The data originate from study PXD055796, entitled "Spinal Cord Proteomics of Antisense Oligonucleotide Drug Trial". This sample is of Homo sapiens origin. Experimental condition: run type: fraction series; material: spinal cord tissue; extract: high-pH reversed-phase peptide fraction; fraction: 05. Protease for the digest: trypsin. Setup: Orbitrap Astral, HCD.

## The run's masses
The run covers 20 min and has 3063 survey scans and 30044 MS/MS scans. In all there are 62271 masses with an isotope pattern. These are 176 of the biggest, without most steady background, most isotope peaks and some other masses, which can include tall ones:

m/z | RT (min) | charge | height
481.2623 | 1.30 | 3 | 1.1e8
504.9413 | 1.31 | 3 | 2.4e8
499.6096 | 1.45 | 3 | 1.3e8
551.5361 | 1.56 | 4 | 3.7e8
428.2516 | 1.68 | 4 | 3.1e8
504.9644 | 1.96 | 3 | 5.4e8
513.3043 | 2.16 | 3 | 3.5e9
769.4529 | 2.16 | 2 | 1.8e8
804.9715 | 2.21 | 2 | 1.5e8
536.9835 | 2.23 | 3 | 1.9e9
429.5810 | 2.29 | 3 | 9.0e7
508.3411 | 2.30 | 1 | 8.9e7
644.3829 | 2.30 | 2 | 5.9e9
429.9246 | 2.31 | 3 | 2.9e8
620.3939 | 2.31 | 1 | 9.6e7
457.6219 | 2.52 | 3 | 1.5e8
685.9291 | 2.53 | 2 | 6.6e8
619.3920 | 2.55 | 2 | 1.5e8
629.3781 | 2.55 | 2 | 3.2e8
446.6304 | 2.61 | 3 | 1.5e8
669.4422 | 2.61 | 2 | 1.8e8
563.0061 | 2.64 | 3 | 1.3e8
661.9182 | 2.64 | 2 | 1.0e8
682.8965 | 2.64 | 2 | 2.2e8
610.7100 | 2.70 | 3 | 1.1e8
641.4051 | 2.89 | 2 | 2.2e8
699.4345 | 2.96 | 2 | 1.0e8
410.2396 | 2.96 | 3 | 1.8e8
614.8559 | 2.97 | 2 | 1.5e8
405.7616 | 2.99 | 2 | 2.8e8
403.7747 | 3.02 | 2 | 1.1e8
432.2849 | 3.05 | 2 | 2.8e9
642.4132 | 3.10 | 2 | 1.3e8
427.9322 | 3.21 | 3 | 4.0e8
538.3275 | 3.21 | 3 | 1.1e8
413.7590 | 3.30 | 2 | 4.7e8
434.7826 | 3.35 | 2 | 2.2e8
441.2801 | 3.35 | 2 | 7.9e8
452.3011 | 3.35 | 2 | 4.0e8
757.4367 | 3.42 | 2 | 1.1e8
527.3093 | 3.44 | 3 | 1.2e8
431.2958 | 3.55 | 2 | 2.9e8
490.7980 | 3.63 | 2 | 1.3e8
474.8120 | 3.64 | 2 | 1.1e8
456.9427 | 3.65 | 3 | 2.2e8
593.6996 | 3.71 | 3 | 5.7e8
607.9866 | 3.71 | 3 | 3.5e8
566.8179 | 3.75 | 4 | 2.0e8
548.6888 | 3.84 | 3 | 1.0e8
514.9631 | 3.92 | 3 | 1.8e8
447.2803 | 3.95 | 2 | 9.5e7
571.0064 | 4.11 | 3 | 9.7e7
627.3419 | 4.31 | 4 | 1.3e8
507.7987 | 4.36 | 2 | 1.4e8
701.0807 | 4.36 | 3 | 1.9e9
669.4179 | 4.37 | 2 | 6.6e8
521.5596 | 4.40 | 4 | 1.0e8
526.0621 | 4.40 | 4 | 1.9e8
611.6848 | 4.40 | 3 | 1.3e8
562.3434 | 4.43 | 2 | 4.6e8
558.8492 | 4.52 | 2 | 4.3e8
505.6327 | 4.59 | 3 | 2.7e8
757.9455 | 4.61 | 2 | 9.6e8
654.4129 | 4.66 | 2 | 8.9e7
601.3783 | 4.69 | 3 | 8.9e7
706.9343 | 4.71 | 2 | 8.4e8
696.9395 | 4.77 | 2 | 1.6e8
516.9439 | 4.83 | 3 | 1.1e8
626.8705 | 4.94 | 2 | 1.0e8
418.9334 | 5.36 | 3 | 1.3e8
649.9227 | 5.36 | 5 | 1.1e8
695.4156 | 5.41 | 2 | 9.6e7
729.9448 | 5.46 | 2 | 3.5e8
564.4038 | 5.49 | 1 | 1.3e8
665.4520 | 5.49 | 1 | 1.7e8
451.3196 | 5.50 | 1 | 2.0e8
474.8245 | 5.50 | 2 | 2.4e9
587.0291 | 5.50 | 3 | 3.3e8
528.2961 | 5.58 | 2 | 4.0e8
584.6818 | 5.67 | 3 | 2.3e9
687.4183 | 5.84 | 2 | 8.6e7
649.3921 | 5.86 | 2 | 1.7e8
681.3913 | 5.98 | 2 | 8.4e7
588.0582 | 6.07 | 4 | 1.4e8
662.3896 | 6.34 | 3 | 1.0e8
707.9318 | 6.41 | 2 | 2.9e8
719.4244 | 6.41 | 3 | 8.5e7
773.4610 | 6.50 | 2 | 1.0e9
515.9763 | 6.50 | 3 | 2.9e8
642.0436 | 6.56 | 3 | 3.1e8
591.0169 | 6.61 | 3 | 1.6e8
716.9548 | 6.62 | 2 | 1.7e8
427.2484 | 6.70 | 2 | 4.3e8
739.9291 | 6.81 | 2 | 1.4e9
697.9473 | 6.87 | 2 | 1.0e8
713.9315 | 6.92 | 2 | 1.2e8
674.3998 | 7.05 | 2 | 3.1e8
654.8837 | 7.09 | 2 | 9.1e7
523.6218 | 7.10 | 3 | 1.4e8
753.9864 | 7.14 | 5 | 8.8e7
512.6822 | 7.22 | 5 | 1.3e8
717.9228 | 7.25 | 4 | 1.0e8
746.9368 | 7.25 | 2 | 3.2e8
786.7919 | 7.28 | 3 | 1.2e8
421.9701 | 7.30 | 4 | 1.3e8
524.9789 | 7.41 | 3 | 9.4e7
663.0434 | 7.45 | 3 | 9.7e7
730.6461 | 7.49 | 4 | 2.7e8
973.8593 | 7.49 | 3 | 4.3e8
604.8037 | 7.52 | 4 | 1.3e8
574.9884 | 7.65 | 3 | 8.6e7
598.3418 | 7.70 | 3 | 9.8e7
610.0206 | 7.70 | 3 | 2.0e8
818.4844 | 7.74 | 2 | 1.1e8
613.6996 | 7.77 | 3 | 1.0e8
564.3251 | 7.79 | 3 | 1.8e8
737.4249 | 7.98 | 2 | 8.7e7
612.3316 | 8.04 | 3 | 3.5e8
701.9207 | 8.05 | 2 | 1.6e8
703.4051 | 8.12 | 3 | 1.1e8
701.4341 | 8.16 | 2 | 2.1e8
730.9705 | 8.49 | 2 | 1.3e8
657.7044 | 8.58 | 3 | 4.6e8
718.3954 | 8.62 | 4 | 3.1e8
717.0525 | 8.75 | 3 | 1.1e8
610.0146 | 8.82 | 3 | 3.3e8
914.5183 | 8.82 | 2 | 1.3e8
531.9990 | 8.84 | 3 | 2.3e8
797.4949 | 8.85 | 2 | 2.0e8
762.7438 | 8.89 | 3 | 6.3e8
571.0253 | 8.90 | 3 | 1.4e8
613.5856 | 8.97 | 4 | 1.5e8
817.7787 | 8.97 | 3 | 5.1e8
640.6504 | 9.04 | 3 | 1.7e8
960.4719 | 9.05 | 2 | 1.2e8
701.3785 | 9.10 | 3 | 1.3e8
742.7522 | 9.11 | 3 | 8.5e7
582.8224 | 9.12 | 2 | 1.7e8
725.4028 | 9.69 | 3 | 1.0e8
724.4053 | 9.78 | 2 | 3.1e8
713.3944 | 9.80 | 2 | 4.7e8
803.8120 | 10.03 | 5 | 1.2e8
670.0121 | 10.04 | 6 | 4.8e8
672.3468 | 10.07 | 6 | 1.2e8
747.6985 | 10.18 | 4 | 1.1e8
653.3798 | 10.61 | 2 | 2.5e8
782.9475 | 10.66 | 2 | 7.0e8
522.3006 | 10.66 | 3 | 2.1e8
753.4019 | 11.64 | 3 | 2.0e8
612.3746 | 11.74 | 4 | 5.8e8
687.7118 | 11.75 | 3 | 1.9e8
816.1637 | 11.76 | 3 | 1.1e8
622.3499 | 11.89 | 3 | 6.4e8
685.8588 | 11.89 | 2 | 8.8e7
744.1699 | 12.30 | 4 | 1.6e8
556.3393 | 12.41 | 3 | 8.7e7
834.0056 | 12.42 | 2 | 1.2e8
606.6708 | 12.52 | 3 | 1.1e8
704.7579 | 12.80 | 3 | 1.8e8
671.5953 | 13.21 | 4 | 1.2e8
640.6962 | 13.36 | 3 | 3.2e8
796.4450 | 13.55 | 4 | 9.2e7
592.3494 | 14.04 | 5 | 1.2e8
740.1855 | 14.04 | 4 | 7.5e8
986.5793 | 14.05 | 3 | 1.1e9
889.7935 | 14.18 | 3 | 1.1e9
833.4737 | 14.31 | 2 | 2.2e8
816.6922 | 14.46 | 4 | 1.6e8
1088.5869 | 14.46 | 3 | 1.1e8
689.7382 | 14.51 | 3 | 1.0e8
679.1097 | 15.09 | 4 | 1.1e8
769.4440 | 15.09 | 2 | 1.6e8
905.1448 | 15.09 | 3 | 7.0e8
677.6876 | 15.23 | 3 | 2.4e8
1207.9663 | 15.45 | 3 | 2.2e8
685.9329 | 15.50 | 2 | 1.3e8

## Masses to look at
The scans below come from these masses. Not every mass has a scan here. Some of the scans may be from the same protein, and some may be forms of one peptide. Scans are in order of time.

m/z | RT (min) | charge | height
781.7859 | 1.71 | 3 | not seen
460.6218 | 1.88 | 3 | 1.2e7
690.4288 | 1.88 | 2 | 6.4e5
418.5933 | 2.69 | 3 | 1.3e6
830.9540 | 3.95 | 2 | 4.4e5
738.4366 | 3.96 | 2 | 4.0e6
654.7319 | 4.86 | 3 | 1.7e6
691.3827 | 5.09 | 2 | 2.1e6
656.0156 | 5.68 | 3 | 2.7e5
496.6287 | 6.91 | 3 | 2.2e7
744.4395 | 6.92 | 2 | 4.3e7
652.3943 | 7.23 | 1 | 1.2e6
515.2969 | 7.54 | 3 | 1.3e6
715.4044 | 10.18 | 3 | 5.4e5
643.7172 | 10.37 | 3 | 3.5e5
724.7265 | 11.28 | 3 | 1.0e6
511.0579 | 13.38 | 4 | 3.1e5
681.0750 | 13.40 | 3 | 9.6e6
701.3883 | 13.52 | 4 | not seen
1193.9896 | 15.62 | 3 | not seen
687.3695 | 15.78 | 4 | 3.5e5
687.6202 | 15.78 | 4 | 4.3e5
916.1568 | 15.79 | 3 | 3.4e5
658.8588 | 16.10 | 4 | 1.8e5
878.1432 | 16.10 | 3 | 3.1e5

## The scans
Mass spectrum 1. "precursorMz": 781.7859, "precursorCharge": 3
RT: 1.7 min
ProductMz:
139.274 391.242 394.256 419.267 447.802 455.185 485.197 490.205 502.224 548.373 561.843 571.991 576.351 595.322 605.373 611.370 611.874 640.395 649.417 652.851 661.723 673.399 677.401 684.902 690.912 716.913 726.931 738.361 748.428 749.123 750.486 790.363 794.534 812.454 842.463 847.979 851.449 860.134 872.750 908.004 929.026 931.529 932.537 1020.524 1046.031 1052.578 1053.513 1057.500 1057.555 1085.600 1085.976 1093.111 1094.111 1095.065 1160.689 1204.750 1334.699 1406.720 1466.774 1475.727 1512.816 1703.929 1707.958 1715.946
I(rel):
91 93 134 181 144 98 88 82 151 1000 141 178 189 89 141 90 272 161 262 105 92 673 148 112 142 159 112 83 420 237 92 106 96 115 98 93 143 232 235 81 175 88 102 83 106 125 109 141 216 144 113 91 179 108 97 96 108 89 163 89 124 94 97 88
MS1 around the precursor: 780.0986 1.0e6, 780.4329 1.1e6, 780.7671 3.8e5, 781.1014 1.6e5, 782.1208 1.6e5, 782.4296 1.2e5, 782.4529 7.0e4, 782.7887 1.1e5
Suggested sequence: [TMTpro]-K[TMTpro]GQGTAATGN[Deamidated]QATPK[TMTpro] [good, 95%]
Protein: FK506-binding protein 15 (FKBP15, Q5T1M5)
Matched peaks:
| m/z | ion |
|---|---|
| 548.37 | y2 |
| 649.42 | y3 |
| 794.53 | b2 |
| 576.35 | b6++ |
| 611.87 | b7++ |
| 690.91 | b9++ |
| 748.43 | b10++ |
| 812.45 | b11++ |
| 847.98 | b12++ |
| 1204.75 | b7-H2O |

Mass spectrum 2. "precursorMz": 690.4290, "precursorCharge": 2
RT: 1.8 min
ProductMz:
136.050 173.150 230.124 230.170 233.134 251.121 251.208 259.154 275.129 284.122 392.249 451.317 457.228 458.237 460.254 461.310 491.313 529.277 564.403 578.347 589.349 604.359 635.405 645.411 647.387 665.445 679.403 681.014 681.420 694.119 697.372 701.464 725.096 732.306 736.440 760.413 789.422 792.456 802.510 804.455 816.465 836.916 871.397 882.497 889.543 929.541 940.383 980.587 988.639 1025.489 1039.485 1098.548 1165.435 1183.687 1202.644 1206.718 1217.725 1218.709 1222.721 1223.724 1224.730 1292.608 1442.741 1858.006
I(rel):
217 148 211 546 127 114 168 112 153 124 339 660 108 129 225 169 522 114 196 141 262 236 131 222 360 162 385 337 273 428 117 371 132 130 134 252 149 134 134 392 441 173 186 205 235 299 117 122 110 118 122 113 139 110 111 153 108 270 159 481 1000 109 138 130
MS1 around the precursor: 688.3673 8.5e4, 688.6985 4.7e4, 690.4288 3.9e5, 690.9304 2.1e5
Suggested sequence: unknown

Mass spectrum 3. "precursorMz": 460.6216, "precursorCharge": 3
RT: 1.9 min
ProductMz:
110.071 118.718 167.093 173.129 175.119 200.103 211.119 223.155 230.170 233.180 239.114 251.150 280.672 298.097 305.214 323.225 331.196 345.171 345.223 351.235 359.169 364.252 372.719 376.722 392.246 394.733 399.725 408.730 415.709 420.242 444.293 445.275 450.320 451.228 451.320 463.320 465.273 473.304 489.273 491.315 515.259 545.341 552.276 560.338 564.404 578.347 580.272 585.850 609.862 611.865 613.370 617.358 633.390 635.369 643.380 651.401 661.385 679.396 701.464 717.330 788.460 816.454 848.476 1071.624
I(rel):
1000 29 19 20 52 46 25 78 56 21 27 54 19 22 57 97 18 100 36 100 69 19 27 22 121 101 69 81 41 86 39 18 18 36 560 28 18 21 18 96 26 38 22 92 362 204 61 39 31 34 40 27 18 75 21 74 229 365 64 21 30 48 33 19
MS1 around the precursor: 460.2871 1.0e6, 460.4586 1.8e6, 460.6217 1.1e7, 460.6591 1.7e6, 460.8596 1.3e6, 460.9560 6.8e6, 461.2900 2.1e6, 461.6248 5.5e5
Suggested sequence: [TMTpro]-SSISHLK[TMTpro] [speculative, 20%]; or [TMTpro]-SSLSHLK[TMTpro] [speculative, 20%]
Protein: PHD finger protein 19 (PHF19, Q5T6S3) (or a close relative), if the peptide is right
Matched peaks (first sequence):
| m/z | ion |
|---|---|
| 451.32 | y1 |
| 564.40 | y2 |
| 701.46 | y3 |
| 351.24 | y3++ |
| 392.25 | b1 |
| 679.40 | b4 |
| 816.45 | b5 |
| 408.73 | b5++ |
| 465.27 | b6++ |
| 661.39 | b4-H2O |
| 399.73 | b5-H2O++ |
| 364.25 | a1 |
| 651.40 | a4 |
| 788.46 | a5 |
| 223.16 | internal HL-CO |
| 251.15 | internal HL |
| 110.07 | immonium H |
| 305.21 | cleaved tag |

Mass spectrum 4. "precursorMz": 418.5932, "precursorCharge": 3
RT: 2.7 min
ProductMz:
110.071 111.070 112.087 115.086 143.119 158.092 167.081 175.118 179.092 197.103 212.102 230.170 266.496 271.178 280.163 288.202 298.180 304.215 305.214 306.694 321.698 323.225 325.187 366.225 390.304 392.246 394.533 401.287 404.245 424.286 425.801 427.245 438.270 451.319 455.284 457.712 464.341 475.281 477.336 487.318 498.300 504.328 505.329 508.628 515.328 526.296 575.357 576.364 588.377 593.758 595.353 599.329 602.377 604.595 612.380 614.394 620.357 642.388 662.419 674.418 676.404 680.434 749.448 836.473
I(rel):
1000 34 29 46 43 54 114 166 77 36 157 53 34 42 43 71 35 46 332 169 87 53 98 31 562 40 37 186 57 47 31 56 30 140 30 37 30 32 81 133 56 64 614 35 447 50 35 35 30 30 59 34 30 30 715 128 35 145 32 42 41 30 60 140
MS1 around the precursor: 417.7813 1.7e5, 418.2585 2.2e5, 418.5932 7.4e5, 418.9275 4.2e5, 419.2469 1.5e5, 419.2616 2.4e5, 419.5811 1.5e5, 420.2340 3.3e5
Suggested sequence: [TMTpro]-LSHPNILR [firm, 99%]
Protein: Dual specificity testis-specific protein kinase 2 (TESK2, Q96S53)
Matched peaks:
| m/z | ion |
|---|---|
| 175.12 | y1 |
| 288.20 | y2 |
| 401.29 | y3 |
| 515.33 | y4 |
| 612.38 | y5 |
| 306.69 | y5++ |
| 836.47 | y7 |
| 505.33 | b2 |
| 642.39 | b3 |
| 321.70 | b3++ |
| 427.25 | b5++ |
| 158.09 | y1-NH3 |
| 271.18 | y2-NH3 |
| 498.30 | y4-NH3 |
| 595.35 | y5-NH3 |
| 298.18 | y5-NH3++ |
| 487.32 | b2-H2O |
| 390.30 | a1 |
| 477.34 | a2 |
| 614.39 | a3 |
| 212.10 | internal PN |
| 325.19 | internal PNI |
| 438.27 | internal PNIL |
| 110.07 | immonium H |
| 112.09 | immonium R-NH3 |
| 305.21 | cleaved tag |

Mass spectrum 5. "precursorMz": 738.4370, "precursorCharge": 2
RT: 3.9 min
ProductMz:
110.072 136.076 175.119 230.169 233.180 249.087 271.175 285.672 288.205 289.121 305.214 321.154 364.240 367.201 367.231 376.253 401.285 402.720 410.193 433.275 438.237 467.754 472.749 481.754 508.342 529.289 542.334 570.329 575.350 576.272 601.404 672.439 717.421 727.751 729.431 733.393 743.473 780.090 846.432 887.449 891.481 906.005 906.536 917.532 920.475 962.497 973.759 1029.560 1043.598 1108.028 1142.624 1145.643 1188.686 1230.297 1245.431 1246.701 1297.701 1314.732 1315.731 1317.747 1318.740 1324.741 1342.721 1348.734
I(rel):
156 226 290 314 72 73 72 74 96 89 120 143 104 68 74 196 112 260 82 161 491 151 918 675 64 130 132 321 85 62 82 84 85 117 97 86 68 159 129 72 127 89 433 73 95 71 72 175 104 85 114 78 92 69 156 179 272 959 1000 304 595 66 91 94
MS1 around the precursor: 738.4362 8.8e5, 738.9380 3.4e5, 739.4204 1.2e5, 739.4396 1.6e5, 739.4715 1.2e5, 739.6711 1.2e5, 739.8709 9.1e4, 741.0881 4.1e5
Suggested sequence: [TMTpro]-AGHYAASIIIR [firm, 99%]
Protein: Adenosine kinase (ADK, P55263)
Matched peaks:
| m/z | ion |
|---|---|
| 175.12 | y1 |
| 288.21 | y2 |
| 401.29 | y3 |
| 601.40 | y5 |
| 672.44 | y6 |
| 743.47 | y7 |
| 906.54 | y8 |
| 1043.60 | y9 |
| 376.25 | b1 |
| 433.28 | b2 |
| 570.33 | b3 |
| 733.39 | b4 |
| 402.72 | b5++ |
| 438.24 | b6++ |
| 962.50 | b7 |
| 481.75 | b7++ |
| 1188.69 | b9 |
| 271.18 | y2-NH3 |
| 472.75 | b7-H2O++ |
| 529.29 | b8-H2O++ |
| 542.33 | a3 |
| 729.43 | precursor-H2O++ |
| 110.07 | immonium H |
| 136.08 | immonium Y |
| 305.21 | cleaved tag |

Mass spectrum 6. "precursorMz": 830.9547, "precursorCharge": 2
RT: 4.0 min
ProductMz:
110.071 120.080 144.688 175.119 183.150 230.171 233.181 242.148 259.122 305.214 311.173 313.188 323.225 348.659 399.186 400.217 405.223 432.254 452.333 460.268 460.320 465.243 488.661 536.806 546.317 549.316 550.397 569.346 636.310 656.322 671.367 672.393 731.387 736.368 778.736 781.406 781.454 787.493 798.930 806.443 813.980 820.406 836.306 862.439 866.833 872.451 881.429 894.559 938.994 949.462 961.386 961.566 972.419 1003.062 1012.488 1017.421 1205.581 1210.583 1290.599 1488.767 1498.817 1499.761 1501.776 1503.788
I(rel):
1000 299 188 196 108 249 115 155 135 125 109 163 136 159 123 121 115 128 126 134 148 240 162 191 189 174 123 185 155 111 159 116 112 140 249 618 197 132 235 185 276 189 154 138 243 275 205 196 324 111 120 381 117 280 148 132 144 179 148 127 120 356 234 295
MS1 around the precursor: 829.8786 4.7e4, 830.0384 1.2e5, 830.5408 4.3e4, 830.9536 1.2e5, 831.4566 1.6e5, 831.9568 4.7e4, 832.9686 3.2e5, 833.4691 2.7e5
Suggested sequence: [TMTpro]-C[Carbamidomethyl]NTTVC[Carbamidomethyl]LGK[TMTpro] [good, 90%]
Protein: N-terminal kinase-like protein (SCYL1, Q96KG9)
Matched peaks:
| m/z | ion |
|---|---|
| 781.45 | y4 |
| 465.24 | b1 |
| 1210.58 | b8 |
| 432.25 | y5-NH3++ |
| 862.44 | b5-H2O |
| 305.21 | cleaved tag |

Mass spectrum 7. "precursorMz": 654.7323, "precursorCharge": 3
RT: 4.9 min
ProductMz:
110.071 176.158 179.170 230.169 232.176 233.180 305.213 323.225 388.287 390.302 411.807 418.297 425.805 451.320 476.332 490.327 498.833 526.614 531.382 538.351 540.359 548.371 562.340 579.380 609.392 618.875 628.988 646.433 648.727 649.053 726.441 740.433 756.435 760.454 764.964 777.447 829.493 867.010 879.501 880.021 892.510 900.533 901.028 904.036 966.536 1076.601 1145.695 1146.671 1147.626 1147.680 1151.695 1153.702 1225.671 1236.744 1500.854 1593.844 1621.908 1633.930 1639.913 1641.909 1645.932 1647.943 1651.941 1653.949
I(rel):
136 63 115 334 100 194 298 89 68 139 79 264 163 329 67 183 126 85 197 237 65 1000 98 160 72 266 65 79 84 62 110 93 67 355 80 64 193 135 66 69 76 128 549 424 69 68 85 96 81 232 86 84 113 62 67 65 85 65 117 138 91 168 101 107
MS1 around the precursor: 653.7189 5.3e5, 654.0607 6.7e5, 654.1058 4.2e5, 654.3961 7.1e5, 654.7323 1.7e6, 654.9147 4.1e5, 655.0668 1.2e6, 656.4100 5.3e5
Suggested sequence: [TMTpro]-K[TMTpro]LEQEFQK[TMTpro] [firm, 99%]
Protein: Testis-expressed protein 2 (TEX2, Q8IWB9)
Matched peaks:
| m/z | ion |
|---|---|
| 451.32 | y1 |
| 579.38 | y2 |
| 726.44 | y3 |
| 1225.67 | y7 |
| 425.81 | b2++ |
| 490.33 | b3++ |
| 1236.74 | b5 |
| 618.88 | b5++ |
| 756.44 | b7++ |
| 966.54 | y5-NH3 |
| 648.73 | precursor-H2O+++ |
| 649.05 | precursor-NH3+++ |
| 305.21 | cleaved tag |

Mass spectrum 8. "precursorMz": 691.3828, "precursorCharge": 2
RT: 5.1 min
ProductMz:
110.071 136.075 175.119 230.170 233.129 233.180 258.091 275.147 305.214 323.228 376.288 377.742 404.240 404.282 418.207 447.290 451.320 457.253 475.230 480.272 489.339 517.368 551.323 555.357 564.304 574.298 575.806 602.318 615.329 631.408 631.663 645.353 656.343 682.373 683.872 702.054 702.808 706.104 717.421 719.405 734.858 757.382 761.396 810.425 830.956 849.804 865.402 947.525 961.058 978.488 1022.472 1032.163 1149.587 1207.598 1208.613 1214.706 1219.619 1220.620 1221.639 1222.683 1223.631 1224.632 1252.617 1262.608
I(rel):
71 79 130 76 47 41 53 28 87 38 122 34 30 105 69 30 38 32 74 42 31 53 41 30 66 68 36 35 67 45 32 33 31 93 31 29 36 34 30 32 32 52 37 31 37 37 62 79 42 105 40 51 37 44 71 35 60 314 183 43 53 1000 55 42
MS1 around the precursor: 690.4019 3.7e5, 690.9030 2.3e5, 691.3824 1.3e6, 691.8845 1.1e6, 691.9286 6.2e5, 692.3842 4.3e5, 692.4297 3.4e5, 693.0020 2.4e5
Suggested sequence: [TMTpro]-VLNC[Carbamidomethyl]VGPYR [firm, 98%]
Protein: Saccharopine dehydrogenase-like oxidoreductase (SCCPDH, Q8NBX0)
Matched peaks:
| m/z | ion |
|---|---|
| 175.12 | y1 |
| 865.40 | y7 |
| 978.49 | y8 |
| 404.28 | b1 |
| 517.37 | b2 |
| 631.41 | b3 |
| 947.53 | b6 |
| 418.21 | y3-NH3 |
| 475.23 | y4-NH3 |
| 574.30 | y5-NH3 |
| 376.29 | a1 |
| 682.37 | precursor-H2O++ |
| 136.08 | immonium Y |
| 305.21 | cleaved tag |

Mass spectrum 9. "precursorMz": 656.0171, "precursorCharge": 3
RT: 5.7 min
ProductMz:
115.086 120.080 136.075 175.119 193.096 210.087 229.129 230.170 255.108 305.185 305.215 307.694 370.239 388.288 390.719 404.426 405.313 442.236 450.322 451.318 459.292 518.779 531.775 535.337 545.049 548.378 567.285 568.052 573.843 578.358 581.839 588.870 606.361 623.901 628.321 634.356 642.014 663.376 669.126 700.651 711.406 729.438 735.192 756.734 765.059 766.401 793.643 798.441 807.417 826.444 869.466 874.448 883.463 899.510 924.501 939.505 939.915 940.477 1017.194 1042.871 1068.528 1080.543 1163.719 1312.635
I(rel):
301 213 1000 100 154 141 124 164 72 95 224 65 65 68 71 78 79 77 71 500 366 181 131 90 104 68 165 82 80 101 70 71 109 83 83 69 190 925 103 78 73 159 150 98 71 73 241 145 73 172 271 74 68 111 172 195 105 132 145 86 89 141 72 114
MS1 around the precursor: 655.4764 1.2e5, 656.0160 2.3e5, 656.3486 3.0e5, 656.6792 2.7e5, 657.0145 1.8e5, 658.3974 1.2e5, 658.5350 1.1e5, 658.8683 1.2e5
Suggested sequence: no reliable match

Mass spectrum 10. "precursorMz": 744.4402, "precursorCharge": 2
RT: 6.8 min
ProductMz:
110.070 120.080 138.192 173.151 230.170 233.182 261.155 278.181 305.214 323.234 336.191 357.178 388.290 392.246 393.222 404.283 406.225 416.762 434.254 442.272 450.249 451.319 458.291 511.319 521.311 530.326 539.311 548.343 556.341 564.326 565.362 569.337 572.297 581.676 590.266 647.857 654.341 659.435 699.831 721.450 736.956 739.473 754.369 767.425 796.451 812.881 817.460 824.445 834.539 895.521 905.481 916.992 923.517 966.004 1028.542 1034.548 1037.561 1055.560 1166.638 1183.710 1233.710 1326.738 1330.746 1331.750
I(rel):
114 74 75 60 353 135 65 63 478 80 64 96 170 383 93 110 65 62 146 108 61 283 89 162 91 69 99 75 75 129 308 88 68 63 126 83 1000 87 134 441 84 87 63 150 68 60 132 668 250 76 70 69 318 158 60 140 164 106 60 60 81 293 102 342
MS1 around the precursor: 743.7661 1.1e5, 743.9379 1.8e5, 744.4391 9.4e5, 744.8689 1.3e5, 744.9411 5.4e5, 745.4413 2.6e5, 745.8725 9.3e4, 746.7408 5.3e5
Suggested sequence: [TMTpro]-SFDIGVNK[TMTpro] [firm, 99%]
Protein: Glycerophosphocholine cholinephosphodiesterase ENPP6 (ENPP6, Q6UWR7)
Matched peaks:
| m/z | ion |
|---|---|
| 451.32 | y1 |
| 565.36 | y2 |
| 721.45 | y4 |
| 834.54 | y5 |
| 392.25 | b1 |
| 539.31 | b2 |
| 654.34 | b3 |
| 767.43 | b4 |
| 824.45 | b5 |
| 923.52 | b6 |
| 1037.56 | b7 |
| 511.32 | a2 |
| 796.45 | a5 |
| 895.52 | a6 |
| 120.08 | immonium F |
| 305.21 | cleaved tag |

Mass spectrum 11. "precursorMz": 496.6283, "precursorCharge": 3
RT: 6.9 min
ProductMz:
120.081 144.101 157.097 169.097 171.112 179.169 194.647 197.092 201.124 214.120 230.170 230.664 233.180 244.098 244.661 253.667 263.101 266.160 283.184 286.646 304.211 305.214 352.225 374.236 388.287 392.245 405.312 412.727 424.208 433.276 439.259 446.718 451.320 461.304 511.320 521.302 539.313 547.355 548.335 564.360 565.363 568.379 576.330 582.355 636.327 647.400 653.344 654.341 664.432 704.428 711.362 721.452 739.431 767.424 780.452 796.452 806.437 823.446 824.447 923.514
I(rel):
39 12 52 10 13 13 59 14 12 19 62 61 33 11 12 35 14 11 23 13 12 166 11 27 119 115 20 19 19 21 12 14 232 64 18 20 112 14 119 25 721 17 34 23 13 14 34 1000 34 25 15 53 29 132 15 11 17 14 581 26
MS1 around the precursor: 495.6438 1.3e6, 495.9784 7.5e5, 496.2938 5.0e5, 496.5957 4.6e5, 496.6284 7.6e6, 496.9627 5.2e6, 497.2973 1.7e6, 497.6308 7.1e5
The same neutral mass as scan 10, in a different charge state and at about the same time. Recurring here: that scan's b2, b3, b4, b5, b6, y1, y2 and y4.
Suggested sequence: [TMTpro]-SFDIGVNK[TMTpro] [firm, 99%]
Protein: Glycerophosphocholine cholinephosphodiesterase ENPP6 (ENPP6, Q6UWR7)
Matched peaks:
| m/z | ion |
|---|---|
| 451.32 | y1 |
| 565.36 | y2 |
| 283.18 | y2++ |
| 664.43 | y3 |
| 721.45 | y4 |
| 392.25 | b1 |
| 539.31 | b2 |
| 654.34 | b3 |
| 767.42 | b4 |
| 824.45 | b5 |
| 923.51 | b6 |
| 547.36 | y2-H2O |
| 548.34 | y2-NH3 |
| 647.40 | y3-NH3 |
| 704.43 | y4-NH3 |
| 521.30 | b2-H2O |
| 636.33 | b3-H2O |
| 806.44 | b5-H2O |
| 511.32 | a2 |
| 739.43 | a4 |
| 796.45 | a5 |
| 157.10 | internal GV |
| 171.11 | internal IG |
| 214.12 | internal VN |
| 263.10 | internal FD |
| 120.08 | immonium F |
| 305.21 | cleaved tag |

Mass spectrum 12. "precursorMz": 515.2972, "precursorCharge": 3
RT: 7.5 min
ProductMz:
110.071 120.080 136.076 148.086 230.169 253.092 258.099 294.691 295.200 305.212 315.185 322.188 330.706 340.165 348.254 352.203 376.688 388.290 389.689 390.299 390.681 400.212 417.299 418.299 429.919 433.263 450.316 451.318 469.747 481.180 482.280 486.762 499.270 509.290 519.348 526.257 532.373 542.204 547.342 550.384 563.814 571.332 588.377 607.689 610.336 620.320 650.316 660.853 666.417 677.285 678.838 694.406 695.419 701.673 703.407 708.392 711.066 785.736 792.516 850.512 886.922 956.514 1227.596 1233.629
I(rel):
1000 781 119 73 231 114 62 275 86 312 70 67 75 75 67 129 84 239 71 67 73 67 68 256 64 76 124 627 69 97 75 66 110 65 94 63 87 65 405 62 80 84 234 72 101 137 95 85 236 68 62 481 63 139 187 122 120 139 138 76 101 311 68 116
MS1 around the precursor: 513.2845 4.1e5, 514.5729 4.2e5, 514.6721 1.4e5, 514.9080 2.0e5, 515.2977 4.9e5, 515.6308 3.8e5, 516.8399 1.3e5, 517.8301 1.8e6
Suggested sequence: [TMTpro]-LEFFDHK[TMTpro] [firm, 98%]
Protein: Docking protein 1 (DOK1, Q99704)
Matched peaks:
| m/z | ion |
|---|---|
| 451.32 | y1 |
| 588.38 | y2 |
| 294.69 | y2++ |
| 703.41 | y3 |
| 352.20 | y3++ |
| 499.27 | y5++ |
| 418.30 | b1 |
| 547.34 | b2 |
| 694.41 | b3 |
| 956.51 | b5 |
| 390.30 | a1 |
| 519.35 | a2 |
| 666.42 | a3 |
| 509.29 | precursor-H2O+++ |
| 253.09 | internal DH |
| 110.07 | immonium H |
| 120.08 | immonium F |
| 305.21 | cleaved tag |

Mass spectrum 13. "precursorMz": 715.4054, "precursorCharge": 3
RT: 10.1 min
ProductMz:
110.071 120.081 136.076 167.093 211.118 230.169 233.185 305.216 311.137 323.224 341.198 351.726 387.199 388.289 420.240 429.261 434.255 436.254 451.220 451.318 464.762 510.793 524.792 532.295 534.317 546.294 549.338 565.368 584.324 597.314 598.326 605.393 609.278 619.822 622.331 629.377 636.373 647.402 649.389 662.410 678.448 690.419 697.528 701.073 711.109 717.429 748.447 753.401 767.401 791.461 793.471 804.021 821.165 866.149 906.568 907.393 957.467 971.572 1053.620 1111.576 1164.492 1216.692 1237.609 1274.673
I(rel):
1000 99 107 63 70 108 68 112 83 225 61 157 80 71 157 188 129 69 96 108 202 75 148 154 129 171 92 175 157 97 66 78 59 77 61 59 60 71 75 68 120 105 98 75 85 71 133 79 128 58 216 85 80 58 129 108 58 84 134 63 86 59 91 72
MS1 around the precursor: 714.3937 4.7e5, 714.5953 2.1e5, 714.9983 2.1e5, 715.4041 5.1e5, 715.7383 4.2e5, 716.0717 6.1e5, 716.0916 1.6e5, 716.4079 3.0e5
Suggested sequence: [TMTpro]-DR[Deamidated]ITHYFIDLNK[TMTpro] [good, 90%]
Protein: Phytanoyl-CoA hydroxylase-interacting protein-like (PHYHIPL, Q96FC7)
Matched peaks:
| m/z | ion |
|---|---|
| 451.32 | y1 |
| 565.37 | y2 |
| 678.45 | y3 |
| 793.47 | y4 |
| 906.57 | y5 |
| 1053.62 | y6 |
| 1216.69 | y7 |
| 420.24 | b1 |
| 690.42 | b3 |
| 791.46 | b4 |
| 464.76 | b5++ |
| 546.29 | b6++ |
| 619.82 | b7++ |
| 549.34 | a2 |
| 662.41 | a3 |
| 311.14 | internal YF |
| 110.07 | immonium H |
| 120.08 | immonium F |
| 136.08 | immonium Y |
| 305.22 | cleaved tag |

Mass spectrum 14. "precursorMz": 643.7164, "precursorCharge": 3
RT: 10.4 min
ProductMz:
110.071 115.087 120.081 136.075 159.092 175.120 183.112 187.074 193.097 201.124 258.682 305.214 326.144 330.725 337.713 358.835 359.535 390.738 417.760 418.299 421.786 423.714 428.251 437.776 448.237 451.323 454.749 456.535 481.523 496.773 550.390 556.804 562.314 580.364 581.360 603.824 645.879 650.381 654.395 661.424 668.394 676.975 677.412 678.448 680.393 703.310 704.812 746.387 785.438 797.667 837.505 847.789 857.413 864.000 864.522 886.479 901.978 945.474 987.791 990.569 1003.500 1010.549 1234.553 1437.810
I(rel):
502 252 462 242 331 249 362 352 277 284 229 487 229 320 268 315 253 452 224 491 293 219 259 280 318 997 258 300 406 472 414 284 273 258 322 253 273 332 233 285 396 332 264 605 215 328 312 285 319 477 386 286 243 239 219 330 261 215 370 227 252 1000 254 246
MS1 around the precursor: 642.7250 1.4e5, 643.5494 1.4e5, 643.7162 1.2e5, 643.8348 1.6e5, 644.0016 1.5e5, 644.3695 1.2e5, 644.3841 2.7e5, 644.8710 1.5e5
Suggested sequence: [TMTpro]-YISLNDLQQVK[TMTpro] [good, 95%]
Protein: Glycerophosphocholine cholinephosphodiesterase ENPP6 (ENPP6, Q6UWR7)
Matched peaks:
| m/z | ion |
|---|---|
| 451.32 | y1 |
| 550.39 | y2 |
| 678.45 | y3 |
| 581.36 | b2 |
| 668.39 | b3 |
| 1010.55 | b6 |
| 661.42 | y3-NH3 |
| 650.38 | b3-H2O |
| 428.25 | internal ISLN |
| 136.08 | immonium Y |
| 305.21 | cleaved tag |

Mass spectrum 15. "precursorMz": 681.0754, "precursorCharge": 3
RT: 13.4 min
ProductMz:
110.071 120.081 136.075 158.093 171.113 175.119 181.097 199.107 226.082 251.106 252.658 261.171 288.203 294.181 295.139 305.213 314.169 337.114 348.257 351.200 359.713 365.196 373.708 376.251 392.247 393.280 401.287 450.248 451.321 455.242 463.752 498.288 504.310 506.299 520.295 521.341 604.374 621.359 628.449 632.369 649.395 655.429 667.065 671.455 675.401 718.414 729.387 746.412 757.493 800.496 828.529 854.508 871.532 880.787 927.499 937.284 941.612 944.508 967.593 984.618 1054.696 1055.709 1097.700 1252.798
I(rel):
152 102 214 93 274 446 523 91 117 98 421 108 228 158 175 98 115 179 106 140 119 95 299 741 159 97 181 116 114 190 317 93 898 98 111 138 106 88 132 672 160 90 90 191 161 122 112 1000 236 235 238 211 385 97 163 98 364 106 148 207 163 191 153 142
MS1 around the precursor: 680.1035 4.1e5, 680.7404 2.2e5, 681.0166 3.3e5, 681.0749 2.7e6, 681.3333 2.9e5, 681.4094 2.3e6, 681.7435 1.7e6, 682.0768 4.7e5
Suggested sequence: [TMTpro]-AQQNPTLLAELR[Deamidated]LLR [good, 90%]
Protein: Dystrobrevin alpha (DTNA, Q9Y4J8) (or a close relative)
Matched peaks:
| m/z | ion |
|---|---|
| 175.12 | y1 |
| 288.20 | y2 |
| 401.29 | y3 |
| 671.46 | y5 |
| 800.50 | y6 |
| 871.53 | y7 |
| 984.62 | y8 |
| 1097.70 | y9 |
| 376.25 | b1 |
| 504.31 | b2 |
| 632.37 | b3 |
| 746.41 | b4 |
| 944.51 | b6 |
| 158.09 | y1-NH3 |
| 854.51 | y7-NH3 |
| 967.59 | y8-NH3 |
| 729.39 | b4-NH3 |
| 348.26 | a1 |
| 604.37 | a3 |
| 718.41 | a4 |
| 675.40 | precursor-NH3+++ |
| 171.11 | internal PT-CO |
| 181.10 | internal PT-H2O |
| 199.11 | internal PT |
| 314.17 | internal LAE |
| 305.21 | cleaved tag |

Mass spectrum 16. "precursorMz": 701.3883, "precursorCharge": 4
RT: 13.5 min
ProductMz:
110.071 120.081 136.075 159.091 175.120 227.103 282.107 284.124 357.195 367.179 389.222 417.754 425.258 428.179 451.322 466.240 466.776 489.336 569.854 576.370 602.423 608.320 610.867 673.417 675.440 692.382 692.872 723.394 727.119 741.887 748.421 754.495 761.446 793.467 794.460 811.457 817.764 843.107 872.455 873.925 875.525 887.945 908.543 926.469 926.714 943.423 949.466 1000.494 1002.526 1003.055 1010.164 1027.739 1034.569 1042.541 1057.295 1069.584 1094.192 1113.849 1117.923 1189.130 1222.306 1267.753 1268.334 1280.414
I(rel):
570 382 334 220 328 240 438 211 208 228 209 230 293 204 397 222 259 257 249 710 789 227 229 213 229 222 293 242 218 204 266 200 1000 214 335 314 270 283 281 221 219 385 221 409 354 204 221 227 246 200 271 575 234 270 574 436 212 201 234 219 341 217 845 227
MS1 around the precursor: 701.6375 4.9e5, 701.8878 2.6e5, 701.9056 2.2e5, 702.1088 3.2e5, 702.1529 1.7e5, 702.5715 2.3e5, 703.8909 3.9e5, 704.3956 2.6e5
Suggested sequence: [TMTpro]-SIAVLELIC[Carbamidomethyl]DVHNPGQDLVIHR [good, 90%]
Protein: General transcription factor 3C polypeptide 4 (GTF3C4, Q9UKN8)
Matched peaks:
| m/z | ion |
|---|---|
| 175.12 | y1 |
| 425.26 | y3 |
| 1034.57 | y9 |
| 692.87 | y12++ |
| 576.37 | b3 |
| 675.44 | b4 |
| 741.89 | y13-NH3++ |
| 110.07 | immonium H |

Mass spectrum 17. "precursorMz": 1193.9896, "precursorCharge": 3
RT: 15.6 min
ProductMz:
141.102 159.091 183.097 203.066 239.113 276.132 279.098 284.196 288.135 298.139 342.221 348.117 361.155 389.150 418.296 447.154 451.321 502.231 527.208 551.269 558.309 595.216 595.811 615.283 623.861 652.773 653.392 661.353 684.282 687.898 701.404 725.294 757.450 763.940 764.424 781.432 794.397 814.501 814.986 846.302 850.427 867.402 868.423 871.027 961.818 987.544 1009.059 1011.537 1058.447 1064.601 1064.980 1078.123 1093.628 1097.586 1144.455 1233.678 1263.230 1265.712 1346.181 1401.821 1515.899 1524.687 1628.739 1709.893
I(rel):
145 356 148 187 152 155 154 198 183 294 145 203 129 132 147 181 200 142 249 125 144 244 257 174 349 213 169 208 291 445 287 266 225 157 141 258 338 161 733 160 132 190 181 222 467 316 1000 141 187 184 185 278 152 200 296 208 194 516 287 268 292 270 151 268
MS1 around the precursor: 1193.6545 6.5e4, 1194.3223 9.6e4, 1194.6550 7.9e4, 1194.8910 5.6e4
Suggested sequence: [TMTpro]-LGRPTLSSEVGIIIC[Carbamidomethyl]DIANPASLDEMAK[TMTpro] with an M+1 precursor [tentative, 55%]
Protein: Saccharopine dehydrogenase-like oxidoreductase (SCCPDH, Q8NBX0), if the peptide is right
Matched peaks:
| m/z | ion |
|---|---|
| 451.32 | y1 |
| 653.39 | y3 |
| 1097.59 | y7 |
| 418.30 | b1 |
| 1401.82 | b11 |
| 701.40 | b11++ |
| 814.50 | b13++ |
| 871.03 | b14++ |
| 764.42 | y4-H2O |

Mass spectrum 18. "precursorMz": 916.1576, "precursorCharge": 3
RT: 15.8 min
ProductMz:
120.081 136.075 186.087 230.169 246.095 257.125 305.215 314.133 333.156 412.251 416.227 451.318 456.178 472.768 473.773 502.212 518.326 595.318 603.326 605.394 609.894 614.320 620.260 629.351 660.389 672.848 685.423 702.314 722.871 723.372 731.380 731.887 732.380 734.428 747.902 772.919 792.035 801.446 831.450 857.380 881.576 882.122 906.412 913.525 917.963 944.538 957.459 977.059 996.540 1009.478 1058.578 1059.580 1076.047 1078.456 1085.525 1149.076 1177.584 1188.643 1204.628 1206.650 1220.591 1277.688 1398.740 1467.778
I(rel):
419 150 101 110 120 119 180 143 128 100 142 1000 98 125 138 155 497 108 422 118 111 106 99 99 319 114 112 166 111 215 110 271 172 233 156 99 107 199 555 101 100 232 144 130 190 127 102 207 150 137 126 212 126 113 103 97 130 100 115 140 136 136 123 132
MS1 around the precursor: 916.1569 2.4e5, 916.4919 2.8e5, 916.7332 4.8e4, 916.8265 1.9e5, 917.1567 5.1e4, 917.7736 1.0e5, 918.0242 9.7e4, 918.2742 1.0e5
Suggested sequence: [TMTpro]-NVPTDINFANAVSDALDSFK[TMTpro] [good, 90%]
Protein: Glycerophosphocholine cholinephosphodiesterase ENPP6 (ENPP6, Q6UWR7)
Matched peaks:
| m/z | ion |
|---|---|
| 451.32 | y1 |
| 685.42 | y3 |
| 913.53 | y5 |
| 518.33 | b2 |
| 831.45 | b5 |
| 944.54 | b6 |
| 1058.58 | b7 |
| 257.13 | internal ANA |
| 314.13 | internal PTD |
| 333.16 | internal NFA |
| 120.08 | immonium F |
| 305.22 | cleaved tag |

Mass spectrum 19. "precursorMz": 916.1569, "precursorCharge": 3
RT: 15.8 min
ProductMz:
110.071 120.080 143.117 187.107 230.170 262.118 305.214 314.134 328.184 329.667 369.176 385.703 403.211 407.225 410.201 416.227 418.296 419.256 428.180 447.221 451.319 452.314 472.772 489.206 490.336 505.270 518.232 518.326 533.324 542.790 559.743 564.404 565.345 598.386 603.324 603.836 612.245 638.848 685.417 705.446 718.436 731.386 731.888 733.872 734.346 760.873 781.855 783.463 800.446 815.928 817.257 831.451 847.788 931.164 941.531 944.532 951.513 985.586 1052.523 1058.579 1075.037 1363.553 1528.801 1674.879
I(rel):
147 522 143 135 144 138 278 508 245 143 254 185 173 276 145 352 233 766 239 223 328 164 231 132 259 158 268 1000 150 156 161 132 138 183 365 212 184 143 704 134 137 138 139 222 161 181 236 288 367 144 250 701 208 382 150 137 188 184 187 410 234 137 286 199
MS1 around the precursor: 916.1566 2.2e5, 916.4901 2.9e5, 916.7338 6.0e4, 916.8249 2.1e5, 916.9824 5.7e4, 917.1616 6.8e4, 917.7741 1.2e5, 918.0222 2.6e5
Same precursor as scan 18 and at about the same time. Shared peaks include that scan's b2, b5, b6, b7, y1 and y3.
Suggested sequence: [TMTpro]-NVPTDINFANAVSDALDSFK[TMTpro] [good, 90%]
Protein: Glycerophosphocholine cholinephosphodiesterase ENPP6 (ENPP6, Q6UWR7)
Matched peaks:
| m/z | ion |
|---|---|
| 451.32 | y1 |
| 598.39 | y2 |
| 685.42 | y3 |
| 800.45 | y4 |
| 419.26 | b1 |
| 518.33 | b2 |
| 831.45 | b5 |
| 944.53 | b6 |
| 1058.58 | b7 |
| 314.13 | internal PTD |
| 120.08 | immonium F |
| 305.21 | cleaved tag |

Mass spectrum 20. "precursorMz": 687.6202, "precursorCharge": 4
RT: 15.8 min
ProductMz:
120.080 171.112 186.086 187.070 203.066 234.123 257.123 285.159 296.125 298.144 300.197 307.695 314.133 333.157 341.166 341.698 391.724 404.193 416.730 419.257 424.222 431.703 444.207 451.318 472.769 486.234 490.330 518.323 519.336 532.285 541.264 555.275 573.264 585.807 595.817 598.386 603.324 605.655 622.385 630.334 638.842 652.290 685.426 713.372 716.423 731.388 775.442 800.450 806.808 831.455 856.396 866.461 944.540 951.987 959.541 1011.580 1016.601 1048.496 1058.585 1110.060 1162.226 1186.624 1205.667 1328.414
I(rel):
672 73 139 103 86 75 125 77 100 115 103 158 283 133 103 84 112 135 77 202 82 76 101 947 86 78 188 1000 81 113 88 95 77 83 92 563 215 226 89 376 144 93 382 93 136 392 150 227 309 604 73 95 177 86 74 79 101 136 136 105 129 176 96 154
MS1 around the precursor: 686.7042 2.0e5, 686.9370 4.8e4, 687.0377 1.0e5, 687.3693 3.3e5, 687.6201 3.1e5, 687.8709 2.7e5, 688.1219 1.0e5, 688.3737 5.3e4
Suggested sequence: [TMTpro]-NVPTDINFANAVSDALDSFK[TMTpro] with an M+1 precursor [firm, 99%]
Protein: Glycerophosphocholine cholinephosphodiesterase ENPP6 (ENPP6, Q6UWR7)
Matched peaks:
| m/z | ion |
|---|---|
| 451.32 | y1 |
| 598.39 | y2 |
| 685.43 | y3 |
| 800.45 | y4 |
| 1186.62 | y8 |
| 419.26 | b1 |
| 518.32 | b2 |
| 716.42 | b4 |
| 831.46 | b5 |
| 944.54 | b6 |
| 1058.59 | b7 |
| 1205.67 | b8 |
| 391.72 | y4-H2O++ |
| 490.33 | a2 |
| 171.11 | internal AV |
| 186.09 | internal AN |
| 187.07 | internal DA |
| 203.07 | internal SD |
| 257.12 | internal ANA |
| 296.13 | internal PTD-H2O |
| 314.13 | internal PTD |
| 333.16 | internal NFA |
| 404.19 | internal FANA |
| 444.21 | internal TDIN |
| 541.26 | internal PTDIN |
| 120.08 | immonium F |

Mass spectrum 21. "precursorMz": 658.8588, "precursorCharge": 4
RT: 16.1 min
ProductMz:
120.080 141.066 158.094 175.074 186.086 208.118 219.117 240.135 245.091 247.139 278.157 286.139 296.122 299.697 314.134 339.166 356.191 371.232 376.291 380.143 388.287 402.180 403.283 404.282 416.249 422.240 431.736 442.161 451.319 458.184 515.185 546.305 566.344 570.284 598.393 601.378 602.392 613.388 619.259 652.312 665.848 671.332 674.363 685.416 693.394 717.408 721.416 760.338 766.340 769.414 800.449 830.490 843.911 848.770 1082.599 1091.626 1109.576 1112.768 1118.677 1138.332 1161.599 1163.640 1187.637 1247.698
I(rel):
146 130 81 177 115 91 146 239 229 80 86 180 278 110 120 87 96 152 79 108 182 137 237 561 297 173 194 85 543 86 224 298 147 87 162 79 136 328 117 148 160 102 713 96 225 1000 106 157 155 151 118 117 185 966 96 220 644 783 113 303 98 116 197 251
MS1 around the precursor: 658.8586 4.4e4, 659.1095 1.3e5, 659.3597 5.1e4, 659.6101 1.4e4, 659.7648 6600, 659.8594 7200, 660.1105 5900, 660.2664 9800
Relative to scan 19, the neutral mass is about 114.04 Da lighter. The peaks in common include scan 19's y1, y2, y3 and y4. Moved by the same mass: scan 19's b2 to 404.28 (b1 here), b5 to 717.41 (b4 here), b6 to 830.49 (b5 here).
Suggested sequence: [TMTpro]-VPTDINFANAVSDALDSFK[TMTpro] [firm, 99%]
Protein: Glycerophosphocholine cholinephosphodiesterase ENPP6 (ENPP6, Q6UWR7)
Matched peaks:
| m/z | ion |
|---|---|
| 451.32 | y1 |
| 598.39 | y2 |
| 299.70 | y2++ |
| 685.42 | y3 |
| 800.45 | y4 |
| 404.28 | b1 |
| 602.39 | b3 |
| 717.41 | b4 |
| 830.49 | b5 |
| 1091.63 | b7 |
| 376.29 | a1 |
| 296.12 | internal PTD-H2O |
| 314.13 | internal PTD |
| 356.19 | internal ANAV |
| 120.08 | immonium F |

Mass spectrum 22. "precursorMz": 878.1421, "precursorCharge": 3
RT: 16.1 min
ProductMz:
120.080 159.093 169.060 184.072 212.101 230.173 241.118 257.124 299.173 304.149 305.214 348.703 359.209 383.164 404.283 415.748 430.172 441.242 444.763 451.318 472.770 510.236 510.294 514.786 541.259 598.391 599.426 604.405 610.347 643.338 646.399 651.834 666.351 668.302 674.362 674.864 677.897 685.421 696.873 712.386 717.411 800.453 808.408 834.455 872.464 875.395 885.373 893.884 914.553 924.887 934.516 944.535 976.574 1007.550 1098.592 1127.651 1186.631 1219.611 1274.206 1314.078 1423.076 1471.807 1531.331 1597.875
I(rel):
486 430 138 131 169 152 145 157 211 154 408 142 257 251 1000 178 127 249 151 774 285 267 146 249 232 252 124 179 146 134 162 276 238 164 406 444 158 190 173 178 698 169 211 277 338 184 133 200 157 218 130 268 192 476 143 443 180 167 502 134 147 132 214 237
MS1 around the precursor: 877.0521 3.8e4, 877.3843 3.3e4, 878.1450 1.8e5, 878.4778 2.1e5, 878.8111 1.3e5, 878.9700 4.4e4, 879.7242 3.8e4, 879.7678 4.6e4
Same neutral mass as scan 21, at another charge and at about the same time. The peaks in common include that scan's b1, b4, y1, y2, y3 and y4.
Suggested sequence: [TMTpro]-VPTDINFANAVSDALDSFK[TMTpro] [good, 90%]
Protein: Glycerophosphocholine cholinephosphodiesterase ENPP6 (ENPP6, Q6UWR7)
Matched peaks:
| m/z | ion |
|---|---|
| 451.32 | y1 |
| 598.39 | y2 |
| 685.42 | y3 |
| 800.45 | y4 |
| 1186.63 | y8 |
| 404.28 | b1 |
| 717.41 | b4 |
| 944.54 | b6 |
| 872.46 | precursor-NH3+++ |
| 257.12 | internal ANA |
| 541.26 | internal PTDIN |
| 120.08 | immonium F |
| 305.21 | cleaved tag |

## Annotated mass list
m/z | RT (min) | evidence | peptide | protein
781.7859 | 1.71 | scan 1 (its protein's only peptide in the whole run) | [TMTpro]-K[TMTpro]GQGTAATGN[Deamidated]QATPK[TMTpro] | FKBP15 (rests on one peptide)
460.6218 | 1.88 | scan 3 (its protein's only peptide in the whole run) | [TMTpro]-SSISHLK[TMTpro] (only a guess) | PHF19 (or a close relative), if the peptide is right (rests on one peptide)
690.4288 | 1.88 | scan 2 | unassigned | -
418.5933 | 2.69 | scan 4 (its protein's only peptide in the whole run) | [TMTpro]-LSHPNILR | TESK2 (rests on one peptide)
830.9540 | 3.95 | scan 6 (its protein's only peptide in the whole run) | [TMTpro]-C[Carbamidomethyl]NTTVC[Carbamidomethyl]LGK[TMTpro] | SCYL1 (rests on one peptide)
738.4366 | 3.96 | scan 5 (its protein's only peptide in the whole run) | [TMTpro]-AGHYAASIIIR | ADK (rests on one peptide)
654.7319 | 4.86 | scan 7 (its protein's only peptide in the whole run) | [TMTpro]-K[TMTpro]LEQEFQK[TMTpro] | TEX2 (rests on one peptide)
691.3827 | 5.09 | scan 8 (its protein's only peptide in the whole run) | [TMTpro]-VLNC[Carbamidomethyl]VGPYR | SCCPDH (rests on one peptide)
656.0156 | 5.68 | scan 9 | unassigned | -
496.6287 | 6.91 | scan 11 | [TMTpro]-SFDIGVNK[TMTpro] | ENPP6
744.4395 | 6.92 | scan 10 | [TMTpro]-SFDIGVNK[TMTpro] | ENPP6
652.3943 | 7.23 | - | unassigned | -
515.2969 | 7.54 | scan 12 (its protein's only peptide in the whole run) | [TMTpro]-LEFFDHK[TMTpro] | DOK1 (rests on one peptide)
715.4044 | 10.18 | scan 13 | [TMTpro]-DR[Deamidated]ITHYFIDLNK[TMTpro] | PHYHIPL
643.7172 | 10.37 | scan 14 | [TMTpro]-YISLNDLQQVK[TMTpro] | ENPP6
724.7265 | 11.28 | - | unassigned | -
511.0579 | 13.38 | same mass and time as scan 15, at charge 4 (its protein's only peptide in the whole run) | [TMTpro]-AQQNPTLLAELR[Deamidated]LLR | DTNA (or a close relative) (rests on one peptide)
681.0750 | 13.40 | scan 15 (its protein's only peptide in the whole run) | [TMTpro]-AQQNPTLLAELR[Deamidated]LLR | DTNA (or a close relative) (rests on one peptide)
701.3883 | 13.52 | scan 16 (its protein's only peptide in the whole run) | [TMTpro]-SIAVLELIC[Carbamidomethyl]DVHNPGQDLVIHR | GTF3C4 (rests on one peptide)
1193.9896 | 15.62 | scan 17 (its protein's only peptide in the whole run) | [TMTpro]-LGRPTLSSEVGIIIC[Carbamidomethyl]DIANPASLDEMAK[TMTpro] with an M+1 precursor (uncertain) | SCCPDH, if the peptide is right (rests on one peptide)
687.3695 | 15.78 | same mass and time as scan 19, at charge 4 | [TMTpro]-NVPTDINFANAVSDALDSFK[TMTpro] | ENPP6
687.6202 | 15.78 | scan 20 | [TMTpro]-NVPTDINFANAVSDALDSFK[TMTpro] with an M+1 precursor | ENPP6
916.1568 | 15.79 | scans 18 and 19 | [TMTpro]-NVPTDINFANAVSDALDSFK[TMTpro] | ENPP6
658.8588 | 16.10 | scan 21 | [TMTpro]-VPTDINFANAVSDALDSFK[TMTpro] | ENPP6
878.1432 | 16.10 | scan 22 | [TMTpro]-VPTDINFANAVSDALDSFK[TMTpro] | ENPP6

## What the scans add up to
- Scans 10, 11, 14, 18, 19, 20, 21 and 22: 4 peptides of Glycerophosphocholine cholinephosphodiesterase ENPP6 (ENPP6, Q6UWR7). These scans cover residues 102-109, 159-178 and 258-268 of its 440 residues.